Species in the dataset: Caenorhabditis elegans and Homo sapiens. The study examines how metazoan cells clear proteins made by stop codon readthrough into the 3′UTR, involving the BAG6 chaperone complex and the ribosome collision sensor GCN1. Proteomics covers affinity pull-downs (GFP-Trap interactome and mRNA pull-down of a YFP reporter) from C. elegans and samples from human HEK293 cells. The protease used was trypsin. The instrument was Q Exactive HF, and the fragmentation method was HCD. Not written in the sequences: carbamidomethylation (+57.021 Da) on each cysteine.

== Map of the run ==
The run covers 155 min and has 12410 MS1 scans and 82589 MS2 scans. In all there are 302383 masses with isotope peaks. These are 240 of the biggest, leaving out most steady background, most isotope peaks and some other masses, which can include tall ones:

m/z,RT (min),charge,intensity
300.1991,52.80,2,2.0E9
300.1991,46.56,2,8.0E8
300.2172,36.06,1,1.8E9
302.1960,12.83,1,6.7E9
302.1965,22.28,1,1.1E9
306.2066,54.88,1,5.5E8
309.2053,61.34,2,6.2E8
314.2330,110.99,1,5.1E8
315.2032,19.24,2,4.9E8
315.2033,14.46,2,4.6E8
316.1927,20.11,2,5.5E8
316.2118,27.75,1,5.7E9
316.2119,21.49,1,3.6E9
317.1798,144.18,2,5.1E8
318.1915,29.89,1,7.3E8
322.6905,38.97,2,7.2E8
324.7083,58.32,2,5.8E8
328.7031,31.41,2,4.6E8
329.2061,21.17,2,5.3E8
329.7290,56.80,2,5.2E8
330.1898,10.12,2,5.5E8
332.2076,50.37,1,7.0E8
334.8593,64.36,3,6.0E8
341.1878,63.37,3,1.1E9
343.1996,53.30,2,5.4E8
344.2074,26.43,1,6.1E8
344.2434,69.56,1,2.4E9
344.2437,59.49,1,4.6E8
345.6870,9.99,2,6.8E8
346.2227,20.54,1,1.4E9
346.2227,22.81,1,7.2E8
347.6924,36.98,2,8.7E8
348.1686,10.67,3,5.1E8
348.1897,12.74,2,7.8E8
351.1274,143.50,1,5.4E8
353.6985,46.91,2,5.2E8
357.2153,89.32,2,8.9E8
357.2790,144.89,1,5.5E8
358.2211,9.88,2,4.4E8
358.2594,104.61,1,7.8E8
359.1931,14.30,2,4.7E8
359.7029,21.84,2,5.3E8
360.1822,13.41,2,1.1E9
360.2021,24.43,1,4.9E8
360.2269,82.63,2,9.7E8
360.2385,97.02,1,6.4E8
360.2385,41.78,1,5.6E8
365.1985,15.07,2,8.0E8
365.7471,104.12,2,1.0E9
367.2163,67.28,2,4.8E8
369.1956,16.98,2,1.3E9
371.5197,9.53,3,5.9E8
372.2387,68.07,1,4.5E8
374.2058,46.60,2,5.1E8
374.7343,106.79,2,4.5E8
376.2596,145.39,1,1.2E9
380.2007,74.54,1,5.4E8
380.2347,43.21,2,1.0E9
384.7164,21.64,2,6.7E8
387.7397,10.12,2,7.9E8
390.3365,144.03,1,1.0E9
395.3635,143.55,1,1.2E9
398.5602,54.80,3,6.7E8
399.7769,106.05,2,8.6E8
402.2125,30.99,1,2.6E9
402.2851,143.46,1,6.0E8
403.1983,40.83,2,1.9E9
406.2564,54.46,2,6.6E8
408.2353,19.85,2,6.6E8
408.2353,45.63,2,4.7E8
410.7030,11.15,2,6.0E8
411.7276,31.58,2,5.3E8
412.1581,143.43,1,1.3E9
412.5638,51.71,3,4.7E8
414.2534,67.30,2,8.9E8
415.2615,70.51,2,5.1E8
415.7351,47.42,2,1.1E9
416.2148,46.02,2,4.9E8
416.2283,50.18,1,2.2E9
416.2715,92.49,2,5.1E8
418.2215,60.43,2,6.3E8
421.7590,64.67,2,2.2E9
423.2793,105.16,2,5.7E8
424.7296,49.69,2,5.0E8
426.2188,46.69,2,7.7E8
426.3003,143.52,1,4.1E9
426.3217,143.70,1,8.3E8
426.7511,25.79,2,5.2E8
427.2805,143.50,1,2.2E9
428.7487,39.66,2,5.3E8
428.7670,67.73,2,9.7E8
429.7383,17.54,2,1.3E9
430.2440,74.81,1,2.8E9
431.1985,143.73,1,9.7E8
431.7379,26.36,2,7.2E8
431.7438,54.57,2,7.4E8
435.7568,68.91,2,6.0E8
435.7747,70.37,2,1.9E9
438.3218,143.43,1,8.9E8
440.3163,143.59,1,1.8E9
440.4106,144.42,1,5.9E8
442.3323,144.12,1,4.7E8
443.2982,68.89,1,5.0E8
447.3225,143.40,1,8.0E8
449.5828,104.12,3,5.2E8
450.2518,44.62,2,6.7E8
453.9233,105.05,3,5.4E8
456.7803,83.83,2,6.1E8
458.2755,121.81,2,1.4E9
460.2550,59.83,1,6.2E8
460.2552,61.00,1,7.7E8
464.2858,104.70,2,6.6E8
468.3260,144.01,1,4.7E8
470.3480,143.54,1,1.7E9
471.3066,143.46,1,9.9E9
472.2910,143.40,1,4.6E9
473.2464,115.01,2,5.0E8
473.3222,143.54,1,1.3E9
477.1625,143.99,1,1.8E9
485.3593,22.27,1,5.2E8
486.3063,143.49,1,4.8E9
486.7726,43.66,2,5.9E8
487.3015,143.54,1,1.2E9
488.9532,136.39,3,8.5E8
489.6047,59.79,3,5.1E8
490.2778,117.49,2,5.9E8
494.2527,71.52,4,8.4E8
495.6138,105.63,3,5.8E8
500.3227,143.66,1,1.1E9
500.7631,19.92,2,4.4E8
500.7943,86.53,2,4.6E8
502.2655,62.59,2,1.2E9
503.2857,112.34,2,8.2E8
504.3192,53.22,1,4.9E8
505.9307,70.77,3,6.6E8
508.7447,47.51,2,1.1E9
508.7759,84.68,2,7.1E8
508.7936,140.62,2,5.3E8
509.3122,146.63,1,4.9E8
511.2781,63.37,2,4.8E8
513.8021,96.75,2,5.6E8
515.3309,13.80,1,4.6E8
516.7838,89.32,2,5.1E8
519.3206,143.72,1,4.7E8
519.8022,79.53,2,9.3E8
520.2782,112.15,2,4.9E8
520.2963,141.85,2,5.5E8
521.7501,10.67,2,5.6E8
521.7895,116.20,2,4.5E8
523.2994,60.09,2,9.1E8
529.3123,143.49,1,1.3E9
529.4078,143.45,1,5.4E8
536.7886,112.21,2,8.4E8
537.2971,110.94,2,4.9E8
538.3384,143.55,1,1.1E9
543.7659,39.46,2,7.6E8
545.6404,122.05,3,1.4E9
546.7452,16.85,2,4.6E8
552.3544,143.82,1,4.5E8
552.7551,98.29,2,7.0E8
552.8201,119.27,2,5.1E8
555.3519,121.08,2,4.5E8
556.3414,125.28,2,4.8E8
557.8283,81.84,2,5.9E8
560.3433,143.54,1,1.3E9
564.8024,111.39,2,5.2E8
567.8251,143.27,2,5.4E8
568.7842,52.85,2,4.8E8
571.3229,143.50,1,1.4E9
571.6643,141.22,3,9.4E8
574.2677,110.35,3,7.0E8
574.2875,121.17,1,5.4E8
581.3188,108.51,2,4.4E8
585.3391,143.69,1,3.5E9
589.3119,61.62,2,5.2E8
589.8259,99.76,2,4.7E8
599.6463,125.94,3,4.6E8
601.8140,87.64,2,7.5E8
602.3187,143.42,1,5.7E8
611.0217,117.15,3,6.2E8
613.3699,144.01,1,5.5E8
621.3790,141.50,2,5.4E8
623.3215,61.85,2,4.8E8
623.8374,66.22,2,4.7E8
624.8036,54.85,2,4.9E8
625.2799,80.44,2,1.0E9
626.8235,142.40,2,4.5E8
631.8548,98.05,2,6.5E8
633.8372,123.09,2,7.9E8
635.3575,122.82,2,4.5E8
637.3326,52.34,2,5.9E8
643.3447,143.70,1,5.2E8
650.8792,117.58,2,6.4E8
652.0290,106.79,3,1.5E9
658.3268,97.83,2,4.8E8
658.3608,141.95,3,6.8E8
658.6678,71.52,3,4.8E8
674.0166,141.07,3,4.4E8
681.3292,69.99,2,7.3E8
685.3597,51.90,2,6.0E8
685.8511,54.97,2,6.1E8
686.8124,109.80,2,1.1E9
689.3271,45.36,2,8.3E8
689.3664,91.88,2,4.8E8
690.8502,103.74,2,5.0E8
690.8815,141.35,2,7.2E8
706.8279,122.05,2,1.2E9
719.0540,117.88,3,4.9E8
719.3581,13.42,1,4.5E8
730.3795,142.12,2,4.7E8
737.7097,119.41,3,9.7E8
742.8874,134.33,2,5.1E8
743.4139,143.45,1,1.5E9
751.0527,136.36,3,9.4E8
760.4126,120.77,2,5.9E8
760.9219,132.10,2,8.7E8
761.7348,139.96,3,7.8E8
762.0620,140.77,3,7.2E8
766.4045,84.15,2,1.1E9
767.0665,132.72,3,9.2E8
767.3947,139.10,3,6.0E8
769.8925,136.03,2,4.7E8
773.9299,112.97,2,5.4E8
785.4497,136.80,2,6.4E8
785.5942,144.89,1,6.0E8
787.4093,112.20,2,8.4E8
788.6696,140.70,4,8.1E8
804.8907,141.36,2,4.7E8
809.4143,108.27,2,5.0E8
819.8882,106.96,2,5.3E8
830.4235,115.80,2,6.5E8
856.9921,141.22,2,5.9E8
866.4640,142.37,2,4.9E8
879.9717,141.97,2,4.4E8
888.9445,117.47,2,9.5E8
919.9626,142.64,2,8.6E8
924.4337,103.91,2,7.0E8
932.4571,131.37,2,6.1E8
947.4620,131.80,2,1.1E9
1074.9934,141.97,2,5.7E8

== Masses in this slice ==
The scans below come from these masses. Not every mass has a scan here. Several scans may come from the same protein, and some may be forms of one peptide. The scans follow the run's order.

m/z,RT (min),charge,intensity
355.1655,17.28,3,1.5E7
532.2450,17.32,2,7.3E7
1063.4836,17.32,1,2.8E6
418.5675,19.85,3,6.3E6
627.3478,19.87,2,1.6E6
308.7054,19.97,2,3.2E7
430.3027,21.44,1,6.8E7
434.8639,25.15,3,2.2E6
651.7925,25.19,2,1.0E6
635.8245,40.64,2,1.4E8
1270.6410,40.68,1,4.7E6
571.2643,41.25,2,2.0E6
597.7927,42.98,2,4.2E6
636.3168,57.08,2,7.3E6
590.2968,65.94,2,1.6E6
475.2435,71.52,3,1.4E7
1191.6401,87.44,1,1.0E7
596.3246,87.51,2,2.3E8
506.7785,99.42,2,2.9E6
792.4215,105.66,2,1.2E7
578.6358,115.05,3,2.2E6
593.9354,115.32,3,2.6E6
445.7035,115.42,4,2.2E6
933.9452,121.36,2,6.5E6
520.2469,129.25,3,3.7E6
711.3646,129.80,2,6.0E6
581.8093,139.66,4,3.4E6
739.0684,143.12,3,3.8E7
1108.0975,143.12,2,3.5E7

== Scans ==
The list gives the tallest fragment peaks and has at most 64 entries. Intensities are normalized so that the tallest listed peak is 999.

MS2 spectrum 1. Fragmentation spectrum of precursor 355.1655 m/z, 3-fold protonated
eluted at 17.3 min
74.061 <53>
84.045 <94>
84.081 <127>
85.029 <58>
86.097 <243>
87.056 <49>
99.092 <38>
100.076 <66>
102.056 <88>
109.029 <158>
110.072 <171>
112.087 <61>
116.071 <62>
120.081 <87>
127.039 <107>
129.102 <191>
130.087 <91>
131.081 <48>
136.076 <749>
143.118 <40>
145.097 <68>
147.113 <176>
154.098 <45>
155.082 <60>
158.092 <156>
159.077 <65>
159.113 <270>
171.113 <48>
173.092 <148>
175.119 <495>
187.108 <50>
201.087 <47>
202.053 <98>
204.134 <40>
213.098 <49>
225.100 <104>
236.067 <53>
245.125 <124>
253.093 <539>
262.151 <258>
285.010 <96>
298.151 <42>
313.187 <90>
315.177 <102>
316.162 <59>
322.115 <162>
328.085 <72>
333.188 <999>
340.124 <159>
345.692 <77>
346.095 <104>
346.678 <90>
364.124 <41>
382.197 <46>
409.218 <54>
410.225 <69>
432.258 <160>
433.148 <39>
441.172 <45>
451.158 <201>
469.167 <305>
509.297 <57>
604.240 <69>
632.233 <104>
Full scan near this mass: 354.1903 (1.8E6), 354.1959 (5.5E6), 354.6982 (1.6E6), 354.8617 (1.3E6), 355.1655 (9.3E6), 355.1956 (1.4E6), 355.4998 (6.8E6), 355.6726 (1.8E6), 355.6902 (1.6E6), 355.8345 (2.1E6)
Potential peptides:
#1 DHSEYVASR 0.99
Peaks accounted for: 84.045: E-H2O immonium, 102.056: E immonium, 110.072: H immonium, 112.087: R-NH3 immonium, 131.081: int. AS-CO, 136.076: Y immonium, 143.118: int. VA-CO, 158.092: y1-NH3, 159.077: int. AS, 171.113: int. VA, 175.119: y1, 225.100: a2, 245.125: y2-NH3, 253.093: b2, 262.151: y2, 315.177: y3-H2O, 316.162: y3-NH3, 322.115: b3-H2O, 333.188: y3, 340.124: b3, 432.258: y4, 441.172: a4, 451.158: b4-H2O, 469.167: b4, 604.240: a5, 632.233: b5

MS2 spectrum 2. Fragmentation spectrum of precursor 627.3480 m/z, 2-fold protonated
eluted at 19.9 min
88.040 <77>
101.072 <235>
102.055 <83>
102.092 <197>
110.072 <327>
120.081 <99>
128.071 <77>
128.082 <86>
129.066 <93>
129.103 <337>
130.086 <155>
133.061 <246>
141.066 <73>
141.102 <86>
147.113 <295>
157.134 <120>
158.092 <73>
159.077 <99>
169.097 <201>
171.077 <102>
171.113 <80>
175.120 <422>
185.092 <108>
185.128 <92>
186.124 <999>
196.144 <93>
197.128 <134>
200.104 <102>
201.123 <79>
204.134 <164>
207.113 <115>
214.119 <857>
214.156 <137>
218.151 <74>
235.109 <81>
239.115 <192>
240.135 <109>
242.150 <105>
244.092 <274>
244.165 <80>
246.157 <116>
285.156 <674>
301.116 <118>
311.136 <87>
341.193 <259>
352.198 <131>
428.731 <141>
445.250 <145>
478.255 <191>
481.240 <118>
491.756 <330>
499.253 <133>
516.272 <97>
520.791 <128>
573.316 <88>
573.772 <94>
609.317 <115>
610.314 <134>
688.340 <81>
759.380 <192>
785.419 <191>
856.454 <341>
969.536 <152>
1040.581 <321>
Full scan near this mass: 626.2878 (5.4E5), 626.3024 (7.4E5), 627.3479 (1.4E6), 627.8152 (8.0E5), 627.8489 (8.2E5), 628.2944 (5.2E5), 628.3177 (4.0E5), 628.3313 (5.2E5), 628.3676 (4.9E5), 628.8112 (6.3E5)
Potential peptides:
#1 NVAIAGHLHHGK 0.99
Peaks accounted for: 101.072: int. AG-CO, 110.072: H immonium, 129.066: int. AG, 129.103: y1-H2O, 130.086: y1-NH3, 147.113: y1, 157.134: int. AI-CO, 171.113: int. VA, 185.128: int. AI, 186.124: a2, 204.134: y2, 214.119: b2, 242.150: int. IAG, 285.156: b3, 341.193: y3, 428.731: y8^2, 478.255: y4, 520.791: y10^2, 785.419: y7, 856.454: y8, 969.536: y9, 1040.581: y10

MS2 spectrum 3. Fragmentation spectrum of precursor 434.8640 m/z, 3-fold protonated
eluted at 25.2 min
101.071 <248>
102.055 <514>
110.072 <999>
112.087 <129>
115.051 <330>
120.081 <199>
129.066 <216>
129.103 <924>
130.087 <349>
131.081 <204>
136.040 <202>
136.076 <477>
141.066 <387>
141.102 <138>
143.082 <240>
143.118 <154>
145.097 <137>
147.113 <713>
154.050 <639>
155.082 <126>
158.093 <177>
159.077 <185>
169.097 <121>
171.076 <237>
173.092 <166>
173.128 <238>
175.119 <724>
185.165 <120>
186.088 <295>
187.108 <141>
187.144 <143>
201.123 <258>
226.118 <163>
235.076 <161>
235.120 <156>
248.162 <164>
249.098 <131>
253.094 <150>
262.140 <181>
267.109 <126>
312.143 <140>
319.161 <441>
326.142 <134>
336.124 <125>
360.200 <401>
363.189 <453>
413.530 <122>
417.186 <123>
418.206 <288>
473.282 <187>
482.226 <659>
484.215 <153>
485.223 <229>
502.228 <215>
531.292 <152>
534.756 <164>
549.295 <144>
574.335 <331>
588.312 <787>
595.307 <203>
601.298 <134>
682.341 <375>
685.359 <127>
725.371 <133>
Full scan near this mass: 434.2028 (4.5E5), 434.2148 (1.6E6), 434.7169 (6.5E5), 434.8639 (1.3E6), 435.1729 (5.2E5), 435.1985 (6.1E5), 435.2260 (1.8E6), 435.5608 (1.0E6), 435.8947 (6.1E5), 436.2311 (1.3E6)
Potential peptides:
#1 SM[Oxidation]VDEHGINER 0.99
Peaks accounted for: 102.055: E immonium, 110.072: H immonium, 112.087: R-NH3 immonium, 158.093: y1-NH3, 171.076: b2-CH4SO, 175.119: y1, 235.076: b2, 363.189: y6^2, 413.530: p-CH4SO^3, 418.206: y3, 485.223: y8^2, 531.292: y4, 534.756: y9^2, 588.312: y5, 725.371: y6

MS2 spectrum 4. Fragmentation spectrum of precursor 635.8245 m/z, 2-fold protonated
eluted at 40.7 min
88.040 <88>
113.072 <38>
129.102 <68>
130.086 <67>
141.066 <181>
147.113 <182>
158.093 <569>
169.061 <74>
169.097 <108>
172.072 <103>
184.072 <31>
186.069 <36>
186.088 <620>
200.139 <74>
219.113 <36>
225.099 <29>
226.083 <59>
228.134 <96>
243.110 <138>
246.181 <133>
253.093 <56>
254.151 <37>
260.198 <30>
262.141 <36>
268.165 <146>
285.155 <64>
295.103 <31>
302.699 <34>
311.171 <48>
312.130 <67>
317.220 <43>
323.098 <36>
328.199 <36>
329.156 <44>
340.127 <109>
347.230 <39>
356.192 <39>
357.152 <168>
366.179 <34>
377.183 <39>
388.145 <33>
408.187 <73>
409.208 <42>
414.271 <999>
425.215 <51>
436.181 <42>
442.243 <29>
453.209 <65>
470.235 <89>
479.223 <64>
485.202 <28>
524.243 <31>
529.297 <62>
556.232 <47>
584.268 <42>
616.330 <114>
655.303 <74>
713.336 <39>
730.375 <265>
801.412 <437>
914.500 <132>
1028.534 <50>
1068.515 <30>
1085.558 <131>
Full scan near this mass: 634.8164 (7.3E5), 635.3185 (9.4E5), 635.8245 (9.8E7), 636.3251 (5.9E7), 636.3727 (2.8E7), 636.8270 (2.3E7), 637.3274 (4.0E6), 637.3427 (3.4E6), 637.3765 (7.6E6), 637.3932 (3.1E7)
Potential peptides:
#1 NAGNLANSDPAVK 0.99
Peaks accounted for: 88.040: D immonium, 129.102: y1-H2O, 130.086: y1-NH3, 147.113: y1, 158.093: a2, 169.061: b2-NH3, 169.097: int. PA, 172.072: int. GN, 186.088: b2, 200.139: int. NL-CO, 225.099: b3-H2O, 226.083: b3-NH3, 228.134: int. NL, 243.110: b3, 246.181: y2, 268.165: int. PAV, 285.155: int. GNL, 317.220: y3, 329.156: a4, 340.127: b4-NH3, 356.192: int. AGNL, 357.152: b4, 388.145: int. ANSD, 414.271: y4, 442.243: a5, 453.209: b5-NH3, 470.235: b5, 524.243: b6-NH3, 529.297: y5, 616.330: y6, 713.336: y7-NH3, 730.375: y7, 801.412: y8, 914.500: y9, 1028.534: y10, 1085.558: y11

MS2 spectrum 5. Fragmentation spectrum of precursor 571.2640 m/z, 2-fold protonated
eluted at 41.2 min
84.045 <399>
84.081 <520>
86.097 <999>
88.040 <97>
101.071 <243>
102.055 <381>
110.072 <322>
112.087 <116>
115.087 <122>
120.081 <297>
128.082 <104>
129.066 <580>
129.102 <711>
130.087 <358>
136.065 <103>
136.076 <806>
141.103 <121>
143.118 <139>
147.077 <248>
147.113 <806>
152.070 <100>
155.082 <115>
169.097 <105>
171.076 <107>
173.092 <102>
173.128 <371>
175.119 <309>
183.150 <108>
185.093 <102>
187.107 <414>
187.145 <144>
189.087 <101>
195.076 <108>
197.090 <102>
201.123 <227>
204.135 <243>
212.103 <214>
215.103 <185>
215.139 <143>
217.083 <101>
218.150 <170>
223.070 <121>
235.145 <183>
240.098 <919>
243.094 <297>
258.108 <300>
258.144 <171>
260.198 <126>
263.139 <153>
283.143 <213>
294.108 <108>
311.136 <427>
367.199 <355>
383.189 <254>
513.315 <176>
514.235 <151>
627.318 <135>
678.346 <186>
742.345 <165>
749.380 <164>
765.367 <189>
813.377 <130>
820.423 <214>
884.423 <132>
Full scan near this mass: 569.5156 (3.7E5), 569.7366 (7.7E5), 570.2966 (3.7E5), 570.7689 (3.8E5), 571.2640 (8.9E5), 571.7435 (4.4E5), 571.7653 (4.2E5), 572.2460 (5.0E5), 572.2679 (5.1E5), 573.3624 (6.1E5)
Potential peptides:
#1 EQAADLM[Oxidation]YGK 0.99
Peaks accounted for: 84.045: E-H2O immonium, 84.081: K-NH3 immonium, 86.097: L/I immonium, 88.040: D immonium, 101.071: Q immonium, 102.055: a1, 129.102: y1-H2O, 130.087: y1-NH3, 136.076: Y immonium, 147.113: y1, 187.107: y2-NH3, 204.135: y2, 240.098: b2-H2O, 258.108: b2, 311.136: b3-H2O, 367.199: y3, 514.235: y4, 627.318: y5, 678.346: y6-CH4SO, 742.345: y6, 749.380: y7-CH4SO, 813.377: y7, 820.423: y8-CH4SO, 884.423: y8

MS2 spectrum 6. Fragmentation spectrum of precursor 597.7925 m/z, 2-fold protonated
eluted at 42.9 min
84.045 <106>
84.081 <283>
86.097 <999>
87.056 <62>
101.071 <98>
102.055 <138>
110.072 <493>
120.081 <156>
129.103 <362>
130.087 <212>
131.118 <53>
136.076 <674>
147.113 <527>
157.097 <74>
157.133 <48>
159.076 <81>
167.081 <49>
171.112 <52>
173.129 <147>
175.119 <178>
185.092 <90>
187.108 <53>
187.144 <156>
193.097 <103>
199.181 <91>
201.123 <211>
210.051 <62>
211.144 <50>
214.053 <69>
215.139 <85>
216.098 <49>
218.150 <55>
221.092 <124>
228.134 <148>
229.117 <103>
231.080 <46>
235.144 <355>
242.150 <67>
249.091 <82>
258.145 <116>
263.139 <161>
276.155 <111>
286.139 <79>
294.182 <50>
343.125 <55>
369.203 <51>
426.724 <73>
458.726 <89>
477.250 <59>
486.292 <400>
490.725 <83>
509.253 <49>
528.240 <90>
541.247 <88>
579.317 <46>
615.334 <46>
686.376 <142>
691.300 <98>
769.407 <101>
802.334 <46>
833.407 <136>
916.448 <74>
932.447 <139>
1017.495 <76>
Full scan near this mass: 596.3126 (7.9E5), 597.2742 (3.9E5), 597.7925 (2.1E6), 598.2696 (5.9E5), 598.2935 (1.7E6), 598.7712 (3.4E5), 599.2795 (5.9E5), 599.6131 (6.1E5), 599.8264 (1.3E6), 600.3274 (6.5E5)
Potential peptides:
#1 ITM[Oxidation]M[Oxidation]AEPLEK 0.99
Peaks accounted for: 84.045: E-H2O immonium, 84.081: K-NH3 immonium, 86.097: L/I immonium, 102.055: E immonium, 129.103: y1-H2O, 130.087: y1-NH3, 147.113: y1, 187.144: a2, 215.139: b2, 258.145: y2-H2O, 276.155: y2, 458.726: y8-CH4SO^2, 486.292: y4, 490.725: y8^2, 509.253: y9-CH4SO^2, 541.247: y9^2, 615.334: y5, 686.376: y6, 769.407: y7-CH4SO, 833.407: y7, 916.448: y8-CH4SO, 1017.495: y9-CH4SO

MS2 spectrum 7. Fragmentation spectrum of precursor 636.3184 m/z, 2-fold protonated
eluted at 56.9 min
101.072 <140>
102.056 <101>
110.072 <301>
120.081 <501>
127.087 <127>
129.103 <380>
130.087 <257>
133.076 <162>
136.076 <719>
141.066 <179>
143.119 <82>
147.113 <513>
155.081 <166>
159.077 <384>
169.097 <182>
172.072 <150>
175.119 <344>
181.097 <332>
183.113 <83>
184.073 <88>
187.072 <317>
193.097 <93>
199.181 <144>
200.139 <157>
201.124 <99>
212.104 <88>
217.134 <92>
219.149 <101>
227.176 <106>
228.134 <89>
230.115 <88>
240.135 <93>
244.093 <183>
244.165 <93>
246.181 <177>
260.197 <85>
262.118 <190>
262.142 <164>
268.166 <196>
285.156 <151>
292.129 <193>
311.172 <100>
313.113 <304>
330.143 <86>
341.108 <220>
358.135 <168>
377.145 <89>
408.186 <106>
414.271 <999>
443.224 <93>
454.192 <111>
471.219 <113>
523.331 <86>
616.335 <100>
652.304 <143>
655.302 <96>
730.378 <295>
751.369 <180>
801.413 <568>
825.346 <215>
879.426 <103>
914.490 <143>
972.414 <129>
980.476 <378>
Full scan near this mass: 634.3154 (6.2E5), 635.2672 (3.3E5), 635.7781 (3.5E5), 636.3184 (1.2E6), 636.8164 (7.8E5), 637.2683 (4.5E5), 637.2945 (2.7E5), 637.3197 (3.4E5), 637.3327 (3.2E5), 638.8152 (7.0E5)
Against scan 4, this peptide measures about 0.99 Da heavier. The peaks in common include scan 4's y1, y2, y4, y6, y7, y8 and y9. Moved by the same mass: that scan's b2 to 187.072, b3 to 244.093, b4 to 358.135, b5 to 471.219.
Potential peptides:
#1 N[Deamidated]AGNLANSDPAVK 0.98
Peaks accounted for: 129.103: y1-H2O, 130.087: y1-NH3, 147.113: y1, 159.077: a2, 187.072: b2, 244.093: b3, 246.181: y2, 268.166: int. PAV, 285.156: int. GNL, 330.143: a4, 341.108: b4-NH3, 358.135: b4, 414.271: y4, 443.224: a5, 454.192: b5-NH3, 471.219: b5, 616.335: y6, 730.378: y7, 801.413: y8, 914.490: y9

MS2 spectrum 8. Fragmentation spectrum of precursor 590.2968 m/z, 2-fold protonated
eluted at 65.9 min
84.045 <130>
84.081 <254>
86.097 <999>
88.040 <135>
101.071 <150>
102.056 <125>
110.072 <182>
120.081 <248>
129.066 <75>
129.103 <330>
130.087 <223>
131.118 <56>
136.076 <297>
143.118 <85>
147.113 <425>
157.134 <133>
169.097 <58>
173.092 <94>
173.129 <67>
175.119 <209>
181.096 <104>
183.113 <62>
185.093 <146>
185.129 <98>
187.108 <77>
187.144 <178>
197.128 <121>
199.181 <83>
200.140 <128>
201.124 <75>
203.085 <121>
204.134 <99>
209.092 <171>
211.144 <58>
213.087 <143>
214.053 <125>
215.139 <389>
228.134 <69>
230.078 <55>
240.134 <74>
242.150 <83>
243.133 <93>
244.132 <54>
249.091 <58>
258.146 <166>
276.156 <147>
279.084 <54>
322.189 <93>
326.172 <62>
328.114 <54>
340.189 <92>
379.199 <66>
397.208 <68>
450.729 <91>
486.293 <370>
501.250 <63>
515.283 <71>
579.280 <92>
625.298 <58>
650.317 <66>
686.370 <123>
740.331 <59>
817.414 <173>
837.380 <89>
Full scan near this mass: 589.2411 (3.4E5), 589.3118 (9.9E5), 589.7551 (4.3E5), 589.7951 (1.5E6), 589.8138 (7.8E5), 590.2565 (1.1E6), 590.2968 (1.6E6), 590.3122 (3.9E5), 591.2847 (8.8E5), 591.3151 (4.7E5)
Potential peptides:
#1 ITM[Oxidation]MAEPLEK with an M+1 precursor 0.90
#2 ITMM[Oxidation]AEPLEK with an M+1 precursor 0.05
Fragments explained for the leading candidate: 84.045: E-H2O immonium, 84.081: K-NH3 immonium, 86.097: L/I immonium, 102.056: E immonium, 129.103: y1-H2O, 130.087: y1-NH3, 147.113: y1, 187.144: a2, 197.128: b2-H2O, 215.139: b2, 258.146: y2-H2O, 276.156: y2, 340.189: int. EPL, 486.293: y4, 686.370: y6, 817.414: y7

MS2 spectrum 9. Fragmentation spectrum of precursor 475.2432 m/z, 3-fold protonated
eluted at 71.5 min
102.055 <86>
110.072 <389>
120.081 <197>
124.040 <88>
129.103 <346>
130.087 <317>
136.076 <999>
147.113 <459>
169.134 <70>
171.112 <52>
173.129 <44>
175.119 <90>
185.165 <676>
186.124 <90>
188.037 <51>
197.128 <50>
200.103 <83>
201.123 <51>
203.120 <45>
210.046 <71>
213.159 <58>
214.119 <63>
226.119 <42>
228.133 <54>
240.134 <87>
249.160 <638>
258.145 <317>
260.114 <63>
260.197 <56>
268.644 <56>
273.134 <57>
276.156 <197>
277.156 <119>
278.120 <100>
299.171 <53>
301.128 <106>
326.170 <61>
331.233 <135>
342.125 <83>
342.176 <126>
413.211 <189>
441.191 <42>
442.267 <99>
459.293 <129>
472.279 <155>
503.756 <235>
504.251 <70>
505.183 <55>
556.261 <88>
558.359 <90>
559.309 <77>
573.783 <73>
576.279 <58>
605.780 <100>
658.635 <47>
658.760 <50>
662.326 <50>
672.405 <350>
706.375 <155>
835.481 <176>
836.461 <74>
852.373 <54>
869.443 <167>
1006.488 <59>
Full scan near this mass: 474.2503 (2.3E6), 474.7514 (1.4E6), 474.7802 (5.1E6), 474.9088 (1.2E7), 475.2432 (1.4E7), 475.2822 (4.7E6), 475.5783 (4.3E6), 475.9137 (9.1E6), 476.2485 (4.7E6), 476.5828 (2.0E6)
Potential peptides: unassigned

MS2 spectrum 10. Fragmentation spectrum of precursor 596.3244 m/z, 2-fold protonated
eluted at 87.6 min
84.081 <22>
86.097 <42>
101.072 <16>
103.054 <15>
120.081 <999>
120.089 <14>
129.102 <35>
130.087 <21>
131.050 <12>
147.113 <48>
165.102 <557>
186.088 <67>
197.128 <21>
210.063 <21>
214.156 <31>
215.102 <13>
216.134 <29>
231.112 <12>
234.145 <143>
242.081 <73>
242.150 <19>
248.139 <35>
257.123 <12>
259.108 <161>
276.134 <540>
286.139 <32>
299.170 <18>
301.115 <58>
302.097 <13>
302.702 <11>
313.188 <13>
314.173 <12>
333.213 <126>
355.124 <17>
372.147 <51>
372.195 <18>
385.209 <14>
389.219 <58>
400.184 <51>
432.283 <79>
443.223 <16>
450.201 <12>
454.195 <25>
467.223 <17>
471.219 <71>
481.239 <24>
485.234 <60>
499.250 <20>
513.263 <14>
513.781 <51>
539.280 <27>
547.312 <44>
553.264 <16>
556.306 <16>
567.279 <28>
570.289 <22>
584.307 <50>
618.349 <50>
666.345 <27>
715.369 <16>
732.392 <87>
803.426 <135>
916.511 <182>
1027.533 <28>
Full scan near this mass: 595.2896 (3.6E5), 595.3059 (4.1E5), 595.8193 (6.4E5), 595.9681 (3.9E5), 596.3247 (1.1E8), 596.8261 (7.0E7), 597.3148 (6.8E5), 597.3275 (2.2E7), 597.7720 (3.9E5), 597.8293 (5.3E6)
Potential peptides:
#1 FQLANADVVSK 0.99
Peaks accounted for: 84.081: K-NH3 immonium, 86.097: L/I immonium, 101.072: Q immonium, 120.081: F immonium, 129.102: y1-H2O, 130.087: y1-NH3, 147.113: y1, 186.088: int. AN, 214.156: int. QL-CO, 215.102: int. DV, 216.134: y2-H2O, 234.145: y2, 242.150: int. QL, 248.139: a2, 257.123: int. ANA, 259.108: b2-NH3, 276.134: b2, 286.139: int. ADV, 299.170: int. LAN, 301.115: int. NAD, 313.188: int. QLA, 314.173: int. DVV, 333.213: y3, 372.195: b3-NH3, 385.209: int. ADVV, 389.219: b3, 400.184: int. NADV, 432.283: y4, 513.781: y10-H2O^2, 547.312: y5, 618.349: y6, 715.369: y7-NH3, 732.392: y7, 803.426: y8, 916.511: y9

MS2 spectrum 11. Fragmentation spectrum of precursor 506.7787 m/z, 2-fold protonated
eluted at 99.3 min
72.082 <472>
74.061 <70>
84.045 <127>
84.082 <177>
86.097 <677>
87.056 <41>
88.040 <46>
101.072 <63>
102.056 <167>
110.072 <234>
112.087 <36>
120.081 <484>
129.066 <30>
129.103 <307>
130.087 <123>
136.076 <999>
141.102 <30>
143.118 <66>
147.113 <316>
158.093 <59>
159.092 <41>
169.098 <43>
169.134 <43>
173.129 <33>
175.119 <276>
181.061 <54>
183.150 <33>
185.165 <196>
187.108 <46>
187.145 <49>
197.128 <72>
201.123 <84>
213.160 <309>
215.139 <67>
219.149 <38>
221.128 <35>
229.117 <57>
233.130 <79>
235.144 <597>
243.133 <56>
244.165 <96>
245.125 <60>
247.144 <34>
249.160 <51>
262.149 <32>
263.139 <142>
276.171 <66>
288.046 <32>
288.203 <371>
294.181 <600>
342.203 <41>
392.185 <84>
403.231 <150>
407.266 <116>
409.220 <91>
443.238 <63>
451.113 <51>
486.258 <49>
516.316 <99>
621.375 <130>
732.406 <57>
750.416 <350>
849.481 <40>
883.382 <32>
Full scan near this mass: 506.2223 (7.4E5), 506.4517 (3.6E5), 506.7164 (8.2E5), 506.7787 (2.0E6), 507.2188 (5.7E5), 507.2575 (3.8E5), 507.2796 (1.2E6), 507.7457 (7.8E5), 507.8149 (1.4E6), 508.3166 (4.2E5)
Potential peptides:
#1 YVEIVFSR 0.99
Peaks accounted for: 72.082: V immonium, 84.045: E-H2O immonium, 86.097: L/I immonium, 102.056: E immonium, 112.087: R-NH3 immonium, 120.081: F immonium, 136.076: Y immonium, 158.093: y1-NH3, 175.119: y1, 185.165: int. IV-CO, 201.123: int. VE-CO, 213.160: int. IV, 215.139: int. EI-CO, 219.149: int. VF-CO, 229.117: int. VE, 235.144: a2, 243.133: int. EI, 245.125: b2-H2O, 247.144: int. VF, 262.149: y2, 263.139: b2, 342.203: int. VEI, 392.185: b3, 409.220: y3, 621.375: y5, 732.406: y6-H2O, 750.416: y6, 849.481: y7

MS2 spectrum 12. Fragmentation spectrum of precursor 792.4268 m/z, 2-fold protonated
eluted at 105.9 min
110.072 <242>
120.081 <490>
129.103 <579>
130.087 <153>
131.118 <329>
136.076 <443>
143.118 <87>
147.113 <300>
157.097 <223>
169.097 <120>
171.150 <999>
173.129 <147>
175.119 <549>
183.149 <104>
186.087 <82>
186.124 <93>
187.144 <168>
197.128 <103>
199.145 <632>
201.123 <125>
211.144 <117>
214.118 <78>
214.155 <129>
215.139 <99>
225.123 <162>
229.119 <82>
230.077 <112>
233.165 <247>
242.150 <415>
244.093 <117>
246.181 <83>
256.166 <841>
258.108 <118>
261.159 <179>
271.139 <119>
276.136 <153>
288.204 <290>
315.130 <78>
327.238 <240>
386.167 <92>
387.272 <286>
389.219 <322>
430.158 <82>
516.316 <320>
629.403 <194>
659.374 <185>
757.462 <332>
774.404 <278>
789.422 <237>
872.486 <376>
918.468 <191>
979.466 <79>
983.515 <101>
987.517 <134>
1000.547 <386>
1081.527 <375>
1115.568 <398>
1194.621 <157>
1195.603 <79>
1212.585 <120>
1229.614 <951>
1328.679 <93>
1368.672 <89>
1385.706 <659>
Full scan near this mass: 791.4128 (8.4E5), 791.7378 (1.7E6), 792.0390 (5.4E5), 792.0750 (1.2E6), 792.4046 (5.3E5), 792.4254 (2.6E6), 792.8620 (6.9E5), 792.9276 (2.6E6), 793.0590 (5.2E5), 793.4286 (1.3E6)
Potential peptides:
#1 VVGVNDQDQLEVLR 0.99
Peaks accounted for: 129.103: int. VG-CO, 157.097: int. VG, 171.150: a2, 175.119: y1, 186.124: int. VN-CO, 199.145: b2, 201.123: int. EV-CO, 214.118: int. VN, 214.155: int. QL-CO, 229.119: int. EV, 230.077: int. ND, 242.150: int. QL, 244.093: int. DQ, 256.166: b3, 271.139: int. GVN, 288.204: y2, 386.167: int. GVND, 387.272: y3, 516.316: y4, 629.403: y5, 757.462: y6, 872.486: y7, 983.515: y8-NH3, 1000.547: y8, 1115.568: y9, 1212.585: y10-NH3, 1229.614: y10, 1328.679: y11, 1368.672: y12-NH3, 1385.706: y12
Probably mixed in: IFQIYEGTSQIQR (2+, m/z 791.92): 261.159: b2, 389.219: b3, 789.422: y7, 918.468: y8, 1081.527: y9, 1194.621: y10

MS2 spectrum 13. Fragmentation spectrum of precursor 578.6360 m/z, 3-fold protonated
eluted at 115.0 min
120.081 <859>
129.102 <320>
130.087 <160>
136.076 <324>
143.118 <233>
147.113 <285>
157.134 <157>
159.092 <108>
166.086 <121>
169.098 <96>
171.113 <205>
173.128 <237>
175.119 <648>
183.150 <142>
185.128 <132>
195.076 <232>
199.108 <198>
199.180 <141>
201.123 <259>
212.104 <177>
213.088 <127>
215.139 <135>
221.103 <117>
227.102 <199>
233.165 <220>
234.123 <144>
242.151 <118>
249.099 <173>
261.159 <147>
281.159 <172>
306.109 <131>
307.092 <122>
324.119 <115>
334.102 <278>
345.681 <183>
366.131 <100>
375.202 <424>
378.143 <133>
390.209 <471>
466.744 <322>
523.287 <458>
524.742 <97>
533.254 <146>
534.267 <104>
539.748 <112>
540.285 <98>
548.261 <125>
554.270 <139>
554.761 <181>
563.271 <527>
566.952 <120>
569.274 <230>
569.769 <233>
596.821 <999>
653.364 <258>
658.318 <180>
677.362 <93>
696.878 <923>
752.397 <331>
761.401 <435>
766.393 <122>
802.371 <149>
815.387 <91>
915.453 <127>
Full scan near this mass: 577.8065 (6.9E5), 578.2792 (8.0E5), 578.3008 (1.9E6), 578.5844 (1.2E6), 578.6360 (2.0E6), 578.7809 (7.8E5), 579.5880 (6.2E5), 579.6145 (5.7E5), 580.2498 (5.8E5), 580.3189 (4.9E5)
Potential peptides:
#1 NPESLFLLEETRER with an M+1 precursor 0.99
Peaks accounted for: 120.081: F immonium, 173.128: int. SL-CO, 175.119: y1, 195.076: b2-NH3, 199.108: int. PE-CO, 201.123: int. SL, 212.104: b2, 227.102: int. PE, 233.165: int. LF-CO, 261.159: int. LF, 281.159: y4^2, 324.119: b3-NH3, 345.681: y5^2, 466.744: y7^2, 523.287: y8^2, 540.285: y13^3, 596.821: y9^2, 653.364: y10^2, 696.878: y11^2, 752.397: y12-H2O^2, 761.401: y12^2, 802.371: y6-NH3, 915.453: y7-NH3

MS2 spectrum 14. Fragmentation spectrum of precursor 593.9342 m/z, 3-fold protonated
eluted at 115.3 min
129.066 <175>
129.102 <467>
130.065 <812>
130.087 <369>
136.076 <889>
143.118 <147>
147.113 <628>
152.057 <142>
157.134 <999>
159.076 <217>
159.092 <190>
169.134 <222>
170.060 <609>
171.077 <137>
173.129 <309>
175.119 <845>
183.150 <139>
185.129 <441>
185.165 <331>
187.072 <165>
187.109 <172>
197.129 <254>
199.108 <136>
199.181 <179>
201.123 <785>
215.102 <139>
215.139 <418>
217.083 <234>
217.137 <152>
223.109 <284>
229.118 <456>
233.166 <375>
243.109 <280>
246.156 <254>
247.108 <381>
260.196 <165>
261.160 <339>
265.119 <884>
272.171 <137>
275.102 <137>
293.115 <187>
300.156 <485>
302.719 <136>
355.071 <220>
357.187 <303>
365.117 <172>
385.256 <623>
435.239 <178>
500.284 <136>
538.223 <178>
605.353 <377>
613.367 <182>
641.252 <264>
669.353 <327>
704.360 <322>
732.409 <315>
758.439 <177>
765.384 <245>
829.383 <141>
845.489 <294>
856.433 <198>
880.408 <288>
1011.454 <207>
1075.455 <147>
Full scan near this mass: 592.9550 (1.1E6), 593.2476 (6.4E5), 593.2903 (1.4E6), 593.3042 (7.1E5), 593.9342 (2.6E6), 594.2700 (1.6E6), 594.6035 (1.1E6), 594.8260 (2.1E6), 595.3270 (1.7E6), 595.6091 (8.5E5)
Potential peptides:
#1 EYLADLMDCPHIM[Oxidation]R 0.90
Peaks accounted for: 136.076: Y immonium, 175.119: y1, 265.119: a2, 275.102: b2-H2O, 293.115: b2, 435.239: y3, 538.223: y8^2, 605.353: y5-CH4SO, 669.353: y5, 765.384: y6-CH4SO, 829.383: y6, 880.408: y7-CH4SO, 1011.454: y8-CH4SO, 1075.455: y8

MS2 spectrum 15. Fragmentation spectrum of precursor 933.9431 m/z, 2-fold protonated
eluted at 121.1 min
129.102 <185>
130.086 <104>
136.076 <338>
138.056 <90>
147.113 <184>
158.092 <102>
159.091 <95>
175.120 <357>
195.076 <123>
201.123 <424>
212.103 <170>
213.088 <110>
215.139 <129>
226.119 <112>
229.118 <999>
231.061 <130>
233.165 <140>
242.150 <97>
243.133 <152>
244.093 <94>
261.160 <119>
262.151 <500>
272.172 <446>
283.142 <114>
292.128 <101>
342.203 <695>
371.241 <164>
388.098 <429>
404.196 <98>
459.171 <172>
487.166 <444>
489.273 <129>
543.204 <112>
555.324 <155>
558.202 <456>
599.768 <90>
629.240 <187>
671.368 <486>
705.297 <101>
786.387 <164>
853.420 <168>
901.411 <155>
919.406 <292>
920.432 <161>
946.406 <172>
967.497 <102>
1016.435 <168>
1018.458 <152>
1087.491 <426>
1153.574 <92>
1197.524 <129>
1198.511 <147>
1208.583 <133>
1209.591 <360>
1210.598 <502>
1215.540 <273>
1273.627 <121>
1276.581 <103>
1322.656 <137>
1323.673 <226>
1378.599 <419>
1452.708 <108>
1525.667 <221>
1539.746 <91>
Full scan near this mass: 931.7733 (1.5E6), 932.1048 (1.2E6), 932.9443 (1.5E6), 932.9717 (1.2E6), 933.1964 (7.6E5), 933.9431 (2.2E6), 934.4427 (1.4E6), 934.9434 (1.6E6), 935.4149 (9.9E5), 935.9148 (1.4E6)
Potential peptides:
#1 DLLFYQADDDHYVPR 0.99
Peaks accounted for: 136.076: Y immonium, 158.092: y1-NH3, 175.120: y1, 201.123: a2, 229.118: b2, 231.061: int. DD, 233.165: int. LF-CO, 261.160: int. LF, 272.172: y2, 292.128: int. YQ, 342.203: b3, 371.241: y3, 489.273: b4, 599.768: y10-NH3^2, 671.368: y5, 786.387: y6, 901.411: y7, 1016.435: y8, 1087.491: y9, 1197.524: y10-H2O, 1198.511: y10-NH3, 1215.540: y10, 1378.599: y11, 1525.667: y12

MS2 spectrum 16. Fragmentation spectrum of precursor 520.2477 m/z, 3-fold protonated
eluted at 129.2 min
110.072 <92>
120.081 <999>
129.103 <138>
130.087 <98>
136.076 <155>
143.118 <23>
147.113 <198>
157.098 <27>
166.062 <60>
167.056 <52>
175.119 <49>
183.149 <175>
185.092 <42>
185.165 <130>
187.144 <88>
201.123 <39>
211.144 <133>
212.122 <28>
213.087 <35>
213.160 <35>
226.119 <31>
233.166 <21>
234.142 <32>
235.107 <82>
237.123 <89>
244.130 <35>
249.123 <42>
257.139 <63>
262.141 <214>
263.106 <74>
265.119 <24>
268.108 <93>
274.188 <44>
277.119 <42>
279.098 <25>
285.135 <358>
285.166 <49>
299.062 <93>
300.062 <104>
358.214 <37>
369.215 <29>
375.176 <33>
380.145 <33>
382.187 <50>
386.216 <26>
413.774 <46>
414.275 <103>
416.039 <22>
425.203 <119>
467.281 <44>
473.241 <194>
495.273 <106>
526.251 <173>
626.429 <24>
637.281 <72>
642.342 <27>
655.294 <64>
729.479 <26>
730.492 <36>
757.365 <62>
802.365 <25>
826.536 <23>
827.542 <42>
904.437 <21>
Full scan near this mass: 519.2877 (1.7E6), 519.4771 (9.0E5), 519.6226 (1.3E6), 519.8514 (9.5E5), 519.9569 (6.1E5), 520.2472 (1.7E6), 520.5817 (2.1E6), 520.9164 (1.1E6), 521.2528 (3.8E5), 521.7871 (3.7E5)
Potential peptides:
#1 FHPIFDFETYDK 0.99
Peaks accounted for: 110.072: H immonium, 120.081: F immonium, 129.103: y1-H2O, 130.087: y1-NH3, 136.076: Y immonium, 147.113: y1, 183.149: int. PI-CO, 211.144: int. PI, 237.123: int. TY-CO, 244.130: y2-H2O, 249.123: int. FE-CO, 257.139: a2, 262.141: y2, 265.119: int. TY, 277.119: int. FE, 279.098: int. YD, 285.135: b2, 358.214: int. PIF, 380.145: int. TYD, 382.187: b3, 425.203: y3, 467.281: a4, 473.241: int. PIFD, 495.273: b4, 526.251: y4, 637.281: y5-H2O, 642.342: b5, 655.294: y5, 757.365: b6, 802.365: y6, 904.437: b7

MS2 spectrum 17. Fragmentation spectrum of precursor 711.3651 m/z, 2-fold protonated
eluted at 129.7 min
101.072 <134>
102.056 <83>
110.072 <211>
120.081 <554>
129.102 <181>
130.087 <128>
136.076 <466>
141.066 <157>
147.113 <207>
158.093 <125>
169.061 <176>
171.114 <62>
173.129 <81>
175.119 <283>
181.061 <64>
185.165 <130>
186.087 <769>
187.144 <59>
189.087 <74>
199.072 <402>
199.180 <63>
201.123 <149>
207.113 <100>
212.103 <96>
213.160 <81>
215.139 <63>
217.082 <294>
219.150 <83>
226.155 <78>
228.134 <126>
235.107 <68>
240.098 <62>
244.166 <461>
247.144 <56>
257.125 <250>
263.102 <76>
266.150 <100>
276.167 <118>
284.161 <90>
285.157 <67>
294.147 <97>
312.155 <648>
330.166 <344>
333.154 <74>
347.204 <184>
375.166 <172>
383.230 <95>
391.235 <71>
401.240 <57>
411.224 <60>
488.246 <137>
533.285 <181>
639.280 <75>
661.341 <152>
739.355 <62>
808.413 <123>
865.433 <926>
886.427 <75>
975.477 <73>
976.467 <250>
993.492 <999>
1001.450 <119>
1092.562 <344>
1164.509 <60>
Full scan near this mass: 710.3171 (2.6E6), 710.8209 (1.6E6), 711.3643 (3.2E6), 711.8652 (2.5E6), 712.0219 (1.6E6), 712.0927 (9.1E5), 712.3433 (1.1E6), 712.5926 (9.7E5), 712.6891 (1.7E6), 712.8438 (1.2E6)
Potential peptides:
#1 ESLVQGFQWATR 0.99
Peaks accounted for: 101.072: Q immonium, 102.056: a1, 120.081: F immonium, 158.093: y1-NH3, 173.129: int. SL-CO, 175.119: y1, 185.165: int. LV-CO, 186.087: int. QG, 189.087: a2, 199.072: b2-H2O, 201.123: int. SL, 213.160: int. LV, 217.082: b2, 228.134: int. VQ, 276.167: y2, 285.157: int. VQG, 312.155: b3-H2O, 330.166: b3, 333.154: int. QGF, 347.204: y3, 411.224: b4-H2O, 488.246: y8-H2O^2, 533.285: y4, 661.341: y5, 808.413: y6, 865.433: y7, 975.477: y8-H2O, 976.467: y8-NH3, 993.492: y8, 1092.562: y9

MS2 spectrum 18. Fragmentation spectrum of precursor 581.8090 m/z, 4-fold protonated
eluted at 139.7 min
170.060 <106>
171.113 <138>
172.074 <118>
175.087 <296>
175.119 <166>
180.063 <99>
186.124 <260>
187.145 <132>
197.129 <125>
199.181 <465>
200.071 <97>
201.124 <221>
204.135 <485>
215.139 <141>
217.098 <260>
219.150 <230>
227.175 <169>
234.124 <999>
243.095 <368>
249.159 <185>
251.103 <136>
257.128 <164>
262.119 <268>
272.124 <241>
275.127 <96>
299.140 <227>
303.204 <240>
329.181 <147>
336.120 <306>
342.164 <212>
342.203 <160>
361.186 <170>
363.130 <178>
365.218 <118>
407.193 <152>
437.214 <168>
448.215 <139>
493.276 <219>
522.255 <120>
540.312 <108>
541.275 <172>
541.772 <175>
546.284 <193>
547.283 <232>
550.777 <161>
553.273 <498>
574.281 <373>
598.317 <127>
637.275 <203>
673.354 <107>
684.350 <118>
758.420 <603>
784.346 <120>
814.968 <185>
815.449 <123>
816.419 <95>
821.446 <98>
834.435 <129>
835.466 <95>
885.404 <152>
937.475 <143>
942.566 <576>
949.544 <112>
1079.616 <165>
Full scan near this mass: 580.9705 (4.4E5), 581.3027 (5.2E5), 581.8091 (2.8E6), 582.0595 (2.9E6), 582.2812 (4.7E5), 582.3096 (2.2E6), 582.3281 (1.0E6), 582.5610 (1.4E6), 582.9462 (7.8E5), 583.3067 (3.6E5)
Potential peptides:
#1 NFVGDYIGLEHHPTLQSLVGK 0.90
Peaks accounted for: 186.124: y2-H2O, 204.135: y2, 234.124: a2, 262.119: b2, 272.124: int. VGD, 303.204: y3, 329.181: int. LQS, 336.120: int. GDY, 361.186: b3, 437.214: int. GLEH, 540.312: y10^2, 673.354: y12^2, 758.420: y14^2, 814.968: y15^2, 942.566: y9, 1079.616: y10

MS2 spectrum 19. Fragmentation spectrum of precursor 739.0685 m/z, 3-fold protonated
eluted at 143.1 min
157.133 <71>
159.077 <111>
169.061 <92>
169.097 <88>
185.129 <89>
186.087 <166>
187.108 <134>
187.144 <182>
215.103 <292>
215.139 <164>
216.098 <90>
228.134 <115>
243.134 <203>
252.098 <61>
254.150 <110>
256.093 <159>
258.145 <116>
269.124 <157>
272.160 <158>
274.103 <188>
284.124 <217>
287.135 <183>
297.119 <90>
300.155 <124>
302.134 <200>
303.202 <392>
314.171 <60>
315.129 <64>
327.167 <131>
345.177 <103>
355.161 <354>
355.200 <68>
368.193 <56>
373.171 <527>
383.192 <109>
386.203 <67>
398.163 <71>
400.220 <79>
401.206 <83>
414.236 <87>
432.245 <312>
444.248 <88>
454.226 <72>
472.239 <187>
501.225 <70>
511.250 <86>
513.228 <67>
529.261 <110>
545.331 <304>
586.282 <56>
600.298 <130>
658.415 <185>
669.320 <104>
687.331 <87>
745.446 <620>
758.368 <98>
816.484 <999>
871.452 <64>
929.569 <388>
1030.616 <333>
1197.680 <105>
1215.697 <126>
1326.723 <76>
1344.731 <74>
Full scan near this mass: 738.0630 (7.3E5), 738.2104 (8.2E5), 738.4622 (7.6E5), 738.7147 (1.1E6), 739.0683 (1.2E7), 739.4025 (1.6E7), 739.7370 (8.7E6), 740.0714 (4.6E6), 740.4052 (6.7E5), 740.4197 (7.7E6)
Potential peptides:
#1 VDSAVQSALEGQTLASLLEGVK 0.99
Peaks accounted for: 157.133: int. AL-CO, 159.077: int. SA, 185.129: int. AL, 186.087: int. GQ, 187.108: a2, 187.144: int. TL-CO, 215.103: b2, 215.139: int. TL, 216.098: int. QS, 228.134: int. VQ, 243.134: int. LE, 254.150: int. SAL-H2O, 256.093: int. DSA-H2O, 258.145: int. SAV, 269.124: int. QSA-H2O, 272.160: int. SAL, 274.103: int. DSA, 284.124: b3-H2O, 287.135: int. QSA, 297.119: int. EGQ-H2O, 300.155: int. LEG, 302.134: b3, 303.202: y3, 314.171: int. ALE, 315.129: int. EGQ, 345.177: a4, 355.161: b4-H2O, 373.171: b4, 386.203: int. SAVQ, 400.220: int. QSAL, 401.206: int. SALE, 414.236: y4-H2O, 432.245: y4, 444.248: a5, 454.226: b5-H2O, 472.239: b5, 545.331: y5, 600.298: b6, 658.415: y6, 669.320: b7-H2O, 687.331: b7, 745.446: y7, 758.368: b8, 816.484: y8, 871.452: b9, 929.569: y9, 1030.616: y10, 1197.680: y12-H2O, 1215.697: y12, 1326.723: y13-H2O, 1344.731: y13

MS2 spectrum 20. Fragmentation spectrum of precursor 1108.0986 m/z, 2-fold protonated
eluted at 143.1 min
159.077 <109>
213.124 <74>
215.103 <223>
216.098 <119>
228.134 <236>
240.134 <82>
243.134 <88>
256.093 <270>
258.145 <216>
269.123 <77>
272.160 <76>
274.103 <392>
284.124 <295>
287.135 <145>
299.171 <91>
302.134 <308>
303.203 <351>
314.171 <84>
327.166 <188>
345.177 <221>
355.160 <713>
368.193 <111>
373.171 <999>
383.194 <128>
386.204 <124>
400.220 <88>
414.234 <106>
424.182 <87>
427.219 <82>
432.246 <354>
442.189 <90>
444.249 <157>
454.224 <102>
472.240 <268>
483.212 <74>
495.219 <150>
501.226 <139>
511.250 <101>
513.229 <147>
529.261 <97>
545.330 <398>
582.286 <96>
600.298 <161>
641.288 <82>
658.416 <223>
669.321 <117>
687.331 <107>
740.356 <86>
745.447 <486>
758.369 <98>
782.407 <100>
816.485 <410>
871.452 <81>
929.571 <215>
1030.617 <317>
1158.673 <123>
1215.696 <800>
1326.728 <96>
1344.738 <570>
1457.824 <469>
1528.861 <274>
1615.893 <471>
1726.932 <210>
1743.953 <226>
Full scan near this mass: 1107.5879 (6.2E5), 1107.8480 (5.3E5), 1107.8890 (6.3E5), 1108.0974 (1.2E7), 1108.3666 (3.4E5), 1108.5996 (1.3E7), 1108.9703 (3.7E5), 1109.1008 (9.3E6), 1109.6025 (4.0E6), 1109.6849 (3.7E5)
The same neutral mass as scan 19, at another charge and at about the same time. The peaks in common include scan 19's y5, y6, y7, y8, y9, y10, y12 and y13.
Potential peptides:
#1 VDSAVQSALEGQTLASLLEGVK 0.99
Peaks accounted for: 159.077: int. SA, 215.103: b2, 216.098: int. QS, 228.134: int. VQ, 240.134: int. SAV-H2O, 243.134: int. LE, 256.093: int. DSA-H2O, 258.145: int. SAV, 269.123: int. QSA-H2O, 272.160: int. SAL, 274.103: int. DSA, 284.124: b3-H2O, 287.135: int. QSA, 299.171: int. AVQ, 302.134: b3, 303.203: y3, 314.171: int. ALE, 345.177: a4, 355.160: b4-H2O, 373.171: b4, 386.204: int. SAVQ, 400.220: int. QSAL, 414.234: y4-H2O, 432.246: y4, 472.240: b5, 545.330: y5, 582.286: b6-H2O, 600.298: b6, 658.416: y6, 669.321: b7-H2O, 687.331: b7, 740.356: b8-H2O, 745.447: y7, 758.369: b8, 816.485: y8, 871.452: b9, 929.571: y9, 1030.617: y10, 1158.673: y11, 1215.696: y12, 1326.728: y13-H2O, 1344.738: y13, 1457.824: y14, 1528.861: y15, 1615.893: y16, 1726.932: y17-NH3, 1743.953: y17

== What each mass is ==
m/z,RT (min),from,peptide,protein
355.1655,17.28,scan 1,DHSEYVASR,atp-4
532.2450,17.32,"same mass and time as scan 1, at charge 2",DHSEYVASR,atp-4
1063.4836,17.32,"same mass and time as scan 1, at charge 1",DHSEYVASR,atp-4
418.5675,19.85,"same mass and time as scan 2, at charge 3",NVAIAGHLHHGK,eftu-2
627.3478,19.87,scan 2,NVAIAGHLHHGK,eftu-2
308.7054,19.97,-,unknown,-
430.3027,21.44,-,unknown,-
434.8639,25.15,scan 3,SM[Oxidation]VDEHGINER,tbg-1
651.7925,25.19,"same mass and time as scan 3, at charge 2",SM[Oxidation]VDEHGINER,tbg-1
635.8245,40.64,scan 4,NAGNLANSDPAVK,atp-4
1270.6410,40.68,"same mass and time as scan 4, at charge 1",NAGNLANSDPAVK,atp-4
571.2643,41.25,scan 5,EQAADLM[Oxidation]YGK,hum-1
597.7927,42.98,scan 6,ITM[Oxidation]M[Oxidation]AEPLEK,eftu-2
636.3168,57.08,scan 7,N[Deamidated]AGNLANSDPAVK,atp-4
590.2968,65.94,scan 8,ITM[Oxidation]MAEPLEK with an M+1 precursor (site uncertain),eftu-2
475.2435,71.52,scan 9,unknown,-
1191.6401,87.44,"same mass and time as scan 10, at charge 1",FQLANADVVSK,atp-4
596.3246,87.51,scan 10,FQLANADVVSK,atp-4
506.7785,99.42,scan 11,YVEIVFSR,hum-1
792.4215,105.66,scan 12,VVGVNDQDQLEVLR,hum-1
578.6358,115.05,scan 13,NPESLFLLEETRER with an M+1 precursor,hum-1
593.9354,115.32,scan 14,EYLADLMDCPHIM[Oxidation]R,eftu-2
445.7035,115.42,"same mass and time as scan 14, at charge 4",EYLADLMDCPHIM[Oxidation]R,eftu-2
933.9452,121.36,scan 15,DLLFYQADDDHYVPR,tbg-1
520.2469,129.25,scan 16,FHPIFDFETYDK,Lipoprotein (Q9U2G6)
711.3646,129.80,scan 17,ESLVQGFQWATR,eftu-2
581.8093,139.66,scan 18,NFVGDYIGLEHHPTLQSLVGK,hum-1
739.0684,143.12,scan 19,VDSAVQSALEGQTLASLLEGVK,atp-4
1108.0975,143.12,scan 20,VDSAVQSALEGQTLASLLEGVK,atp-4

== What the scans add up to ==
- Scans 1, 4, 7, 10, 19 and 20: 4 peptides of ATP synthase-coupling factor 6, mitochondrial (atp-4, O16517). These scans cover residues 36-48, 62-72, 82-103 and 105-113 of its 129 residues.
- Scans 2, 6, 8, 14 and 17: 4 peptides of Tr-type G domain-containing protein (eftu-2, Q23463). These scans cover residues 120-145, 689-698 and 768-779 of its 974 residues.
- Scans 3 and 15: 2 peptides of Tubulin gamma chain (tbg-1, P34475). These scans cover residues 26-36 and 50-64 of its 444 residues.
- Scans 5, 11, 12, 13 and 18: 5 peptides of Unconventional myosin-Ie (hum-1, Q19901). These scans cover residues 168-175, 259-272, 678-691, 718-727 and 738-758 of its 1100 residues.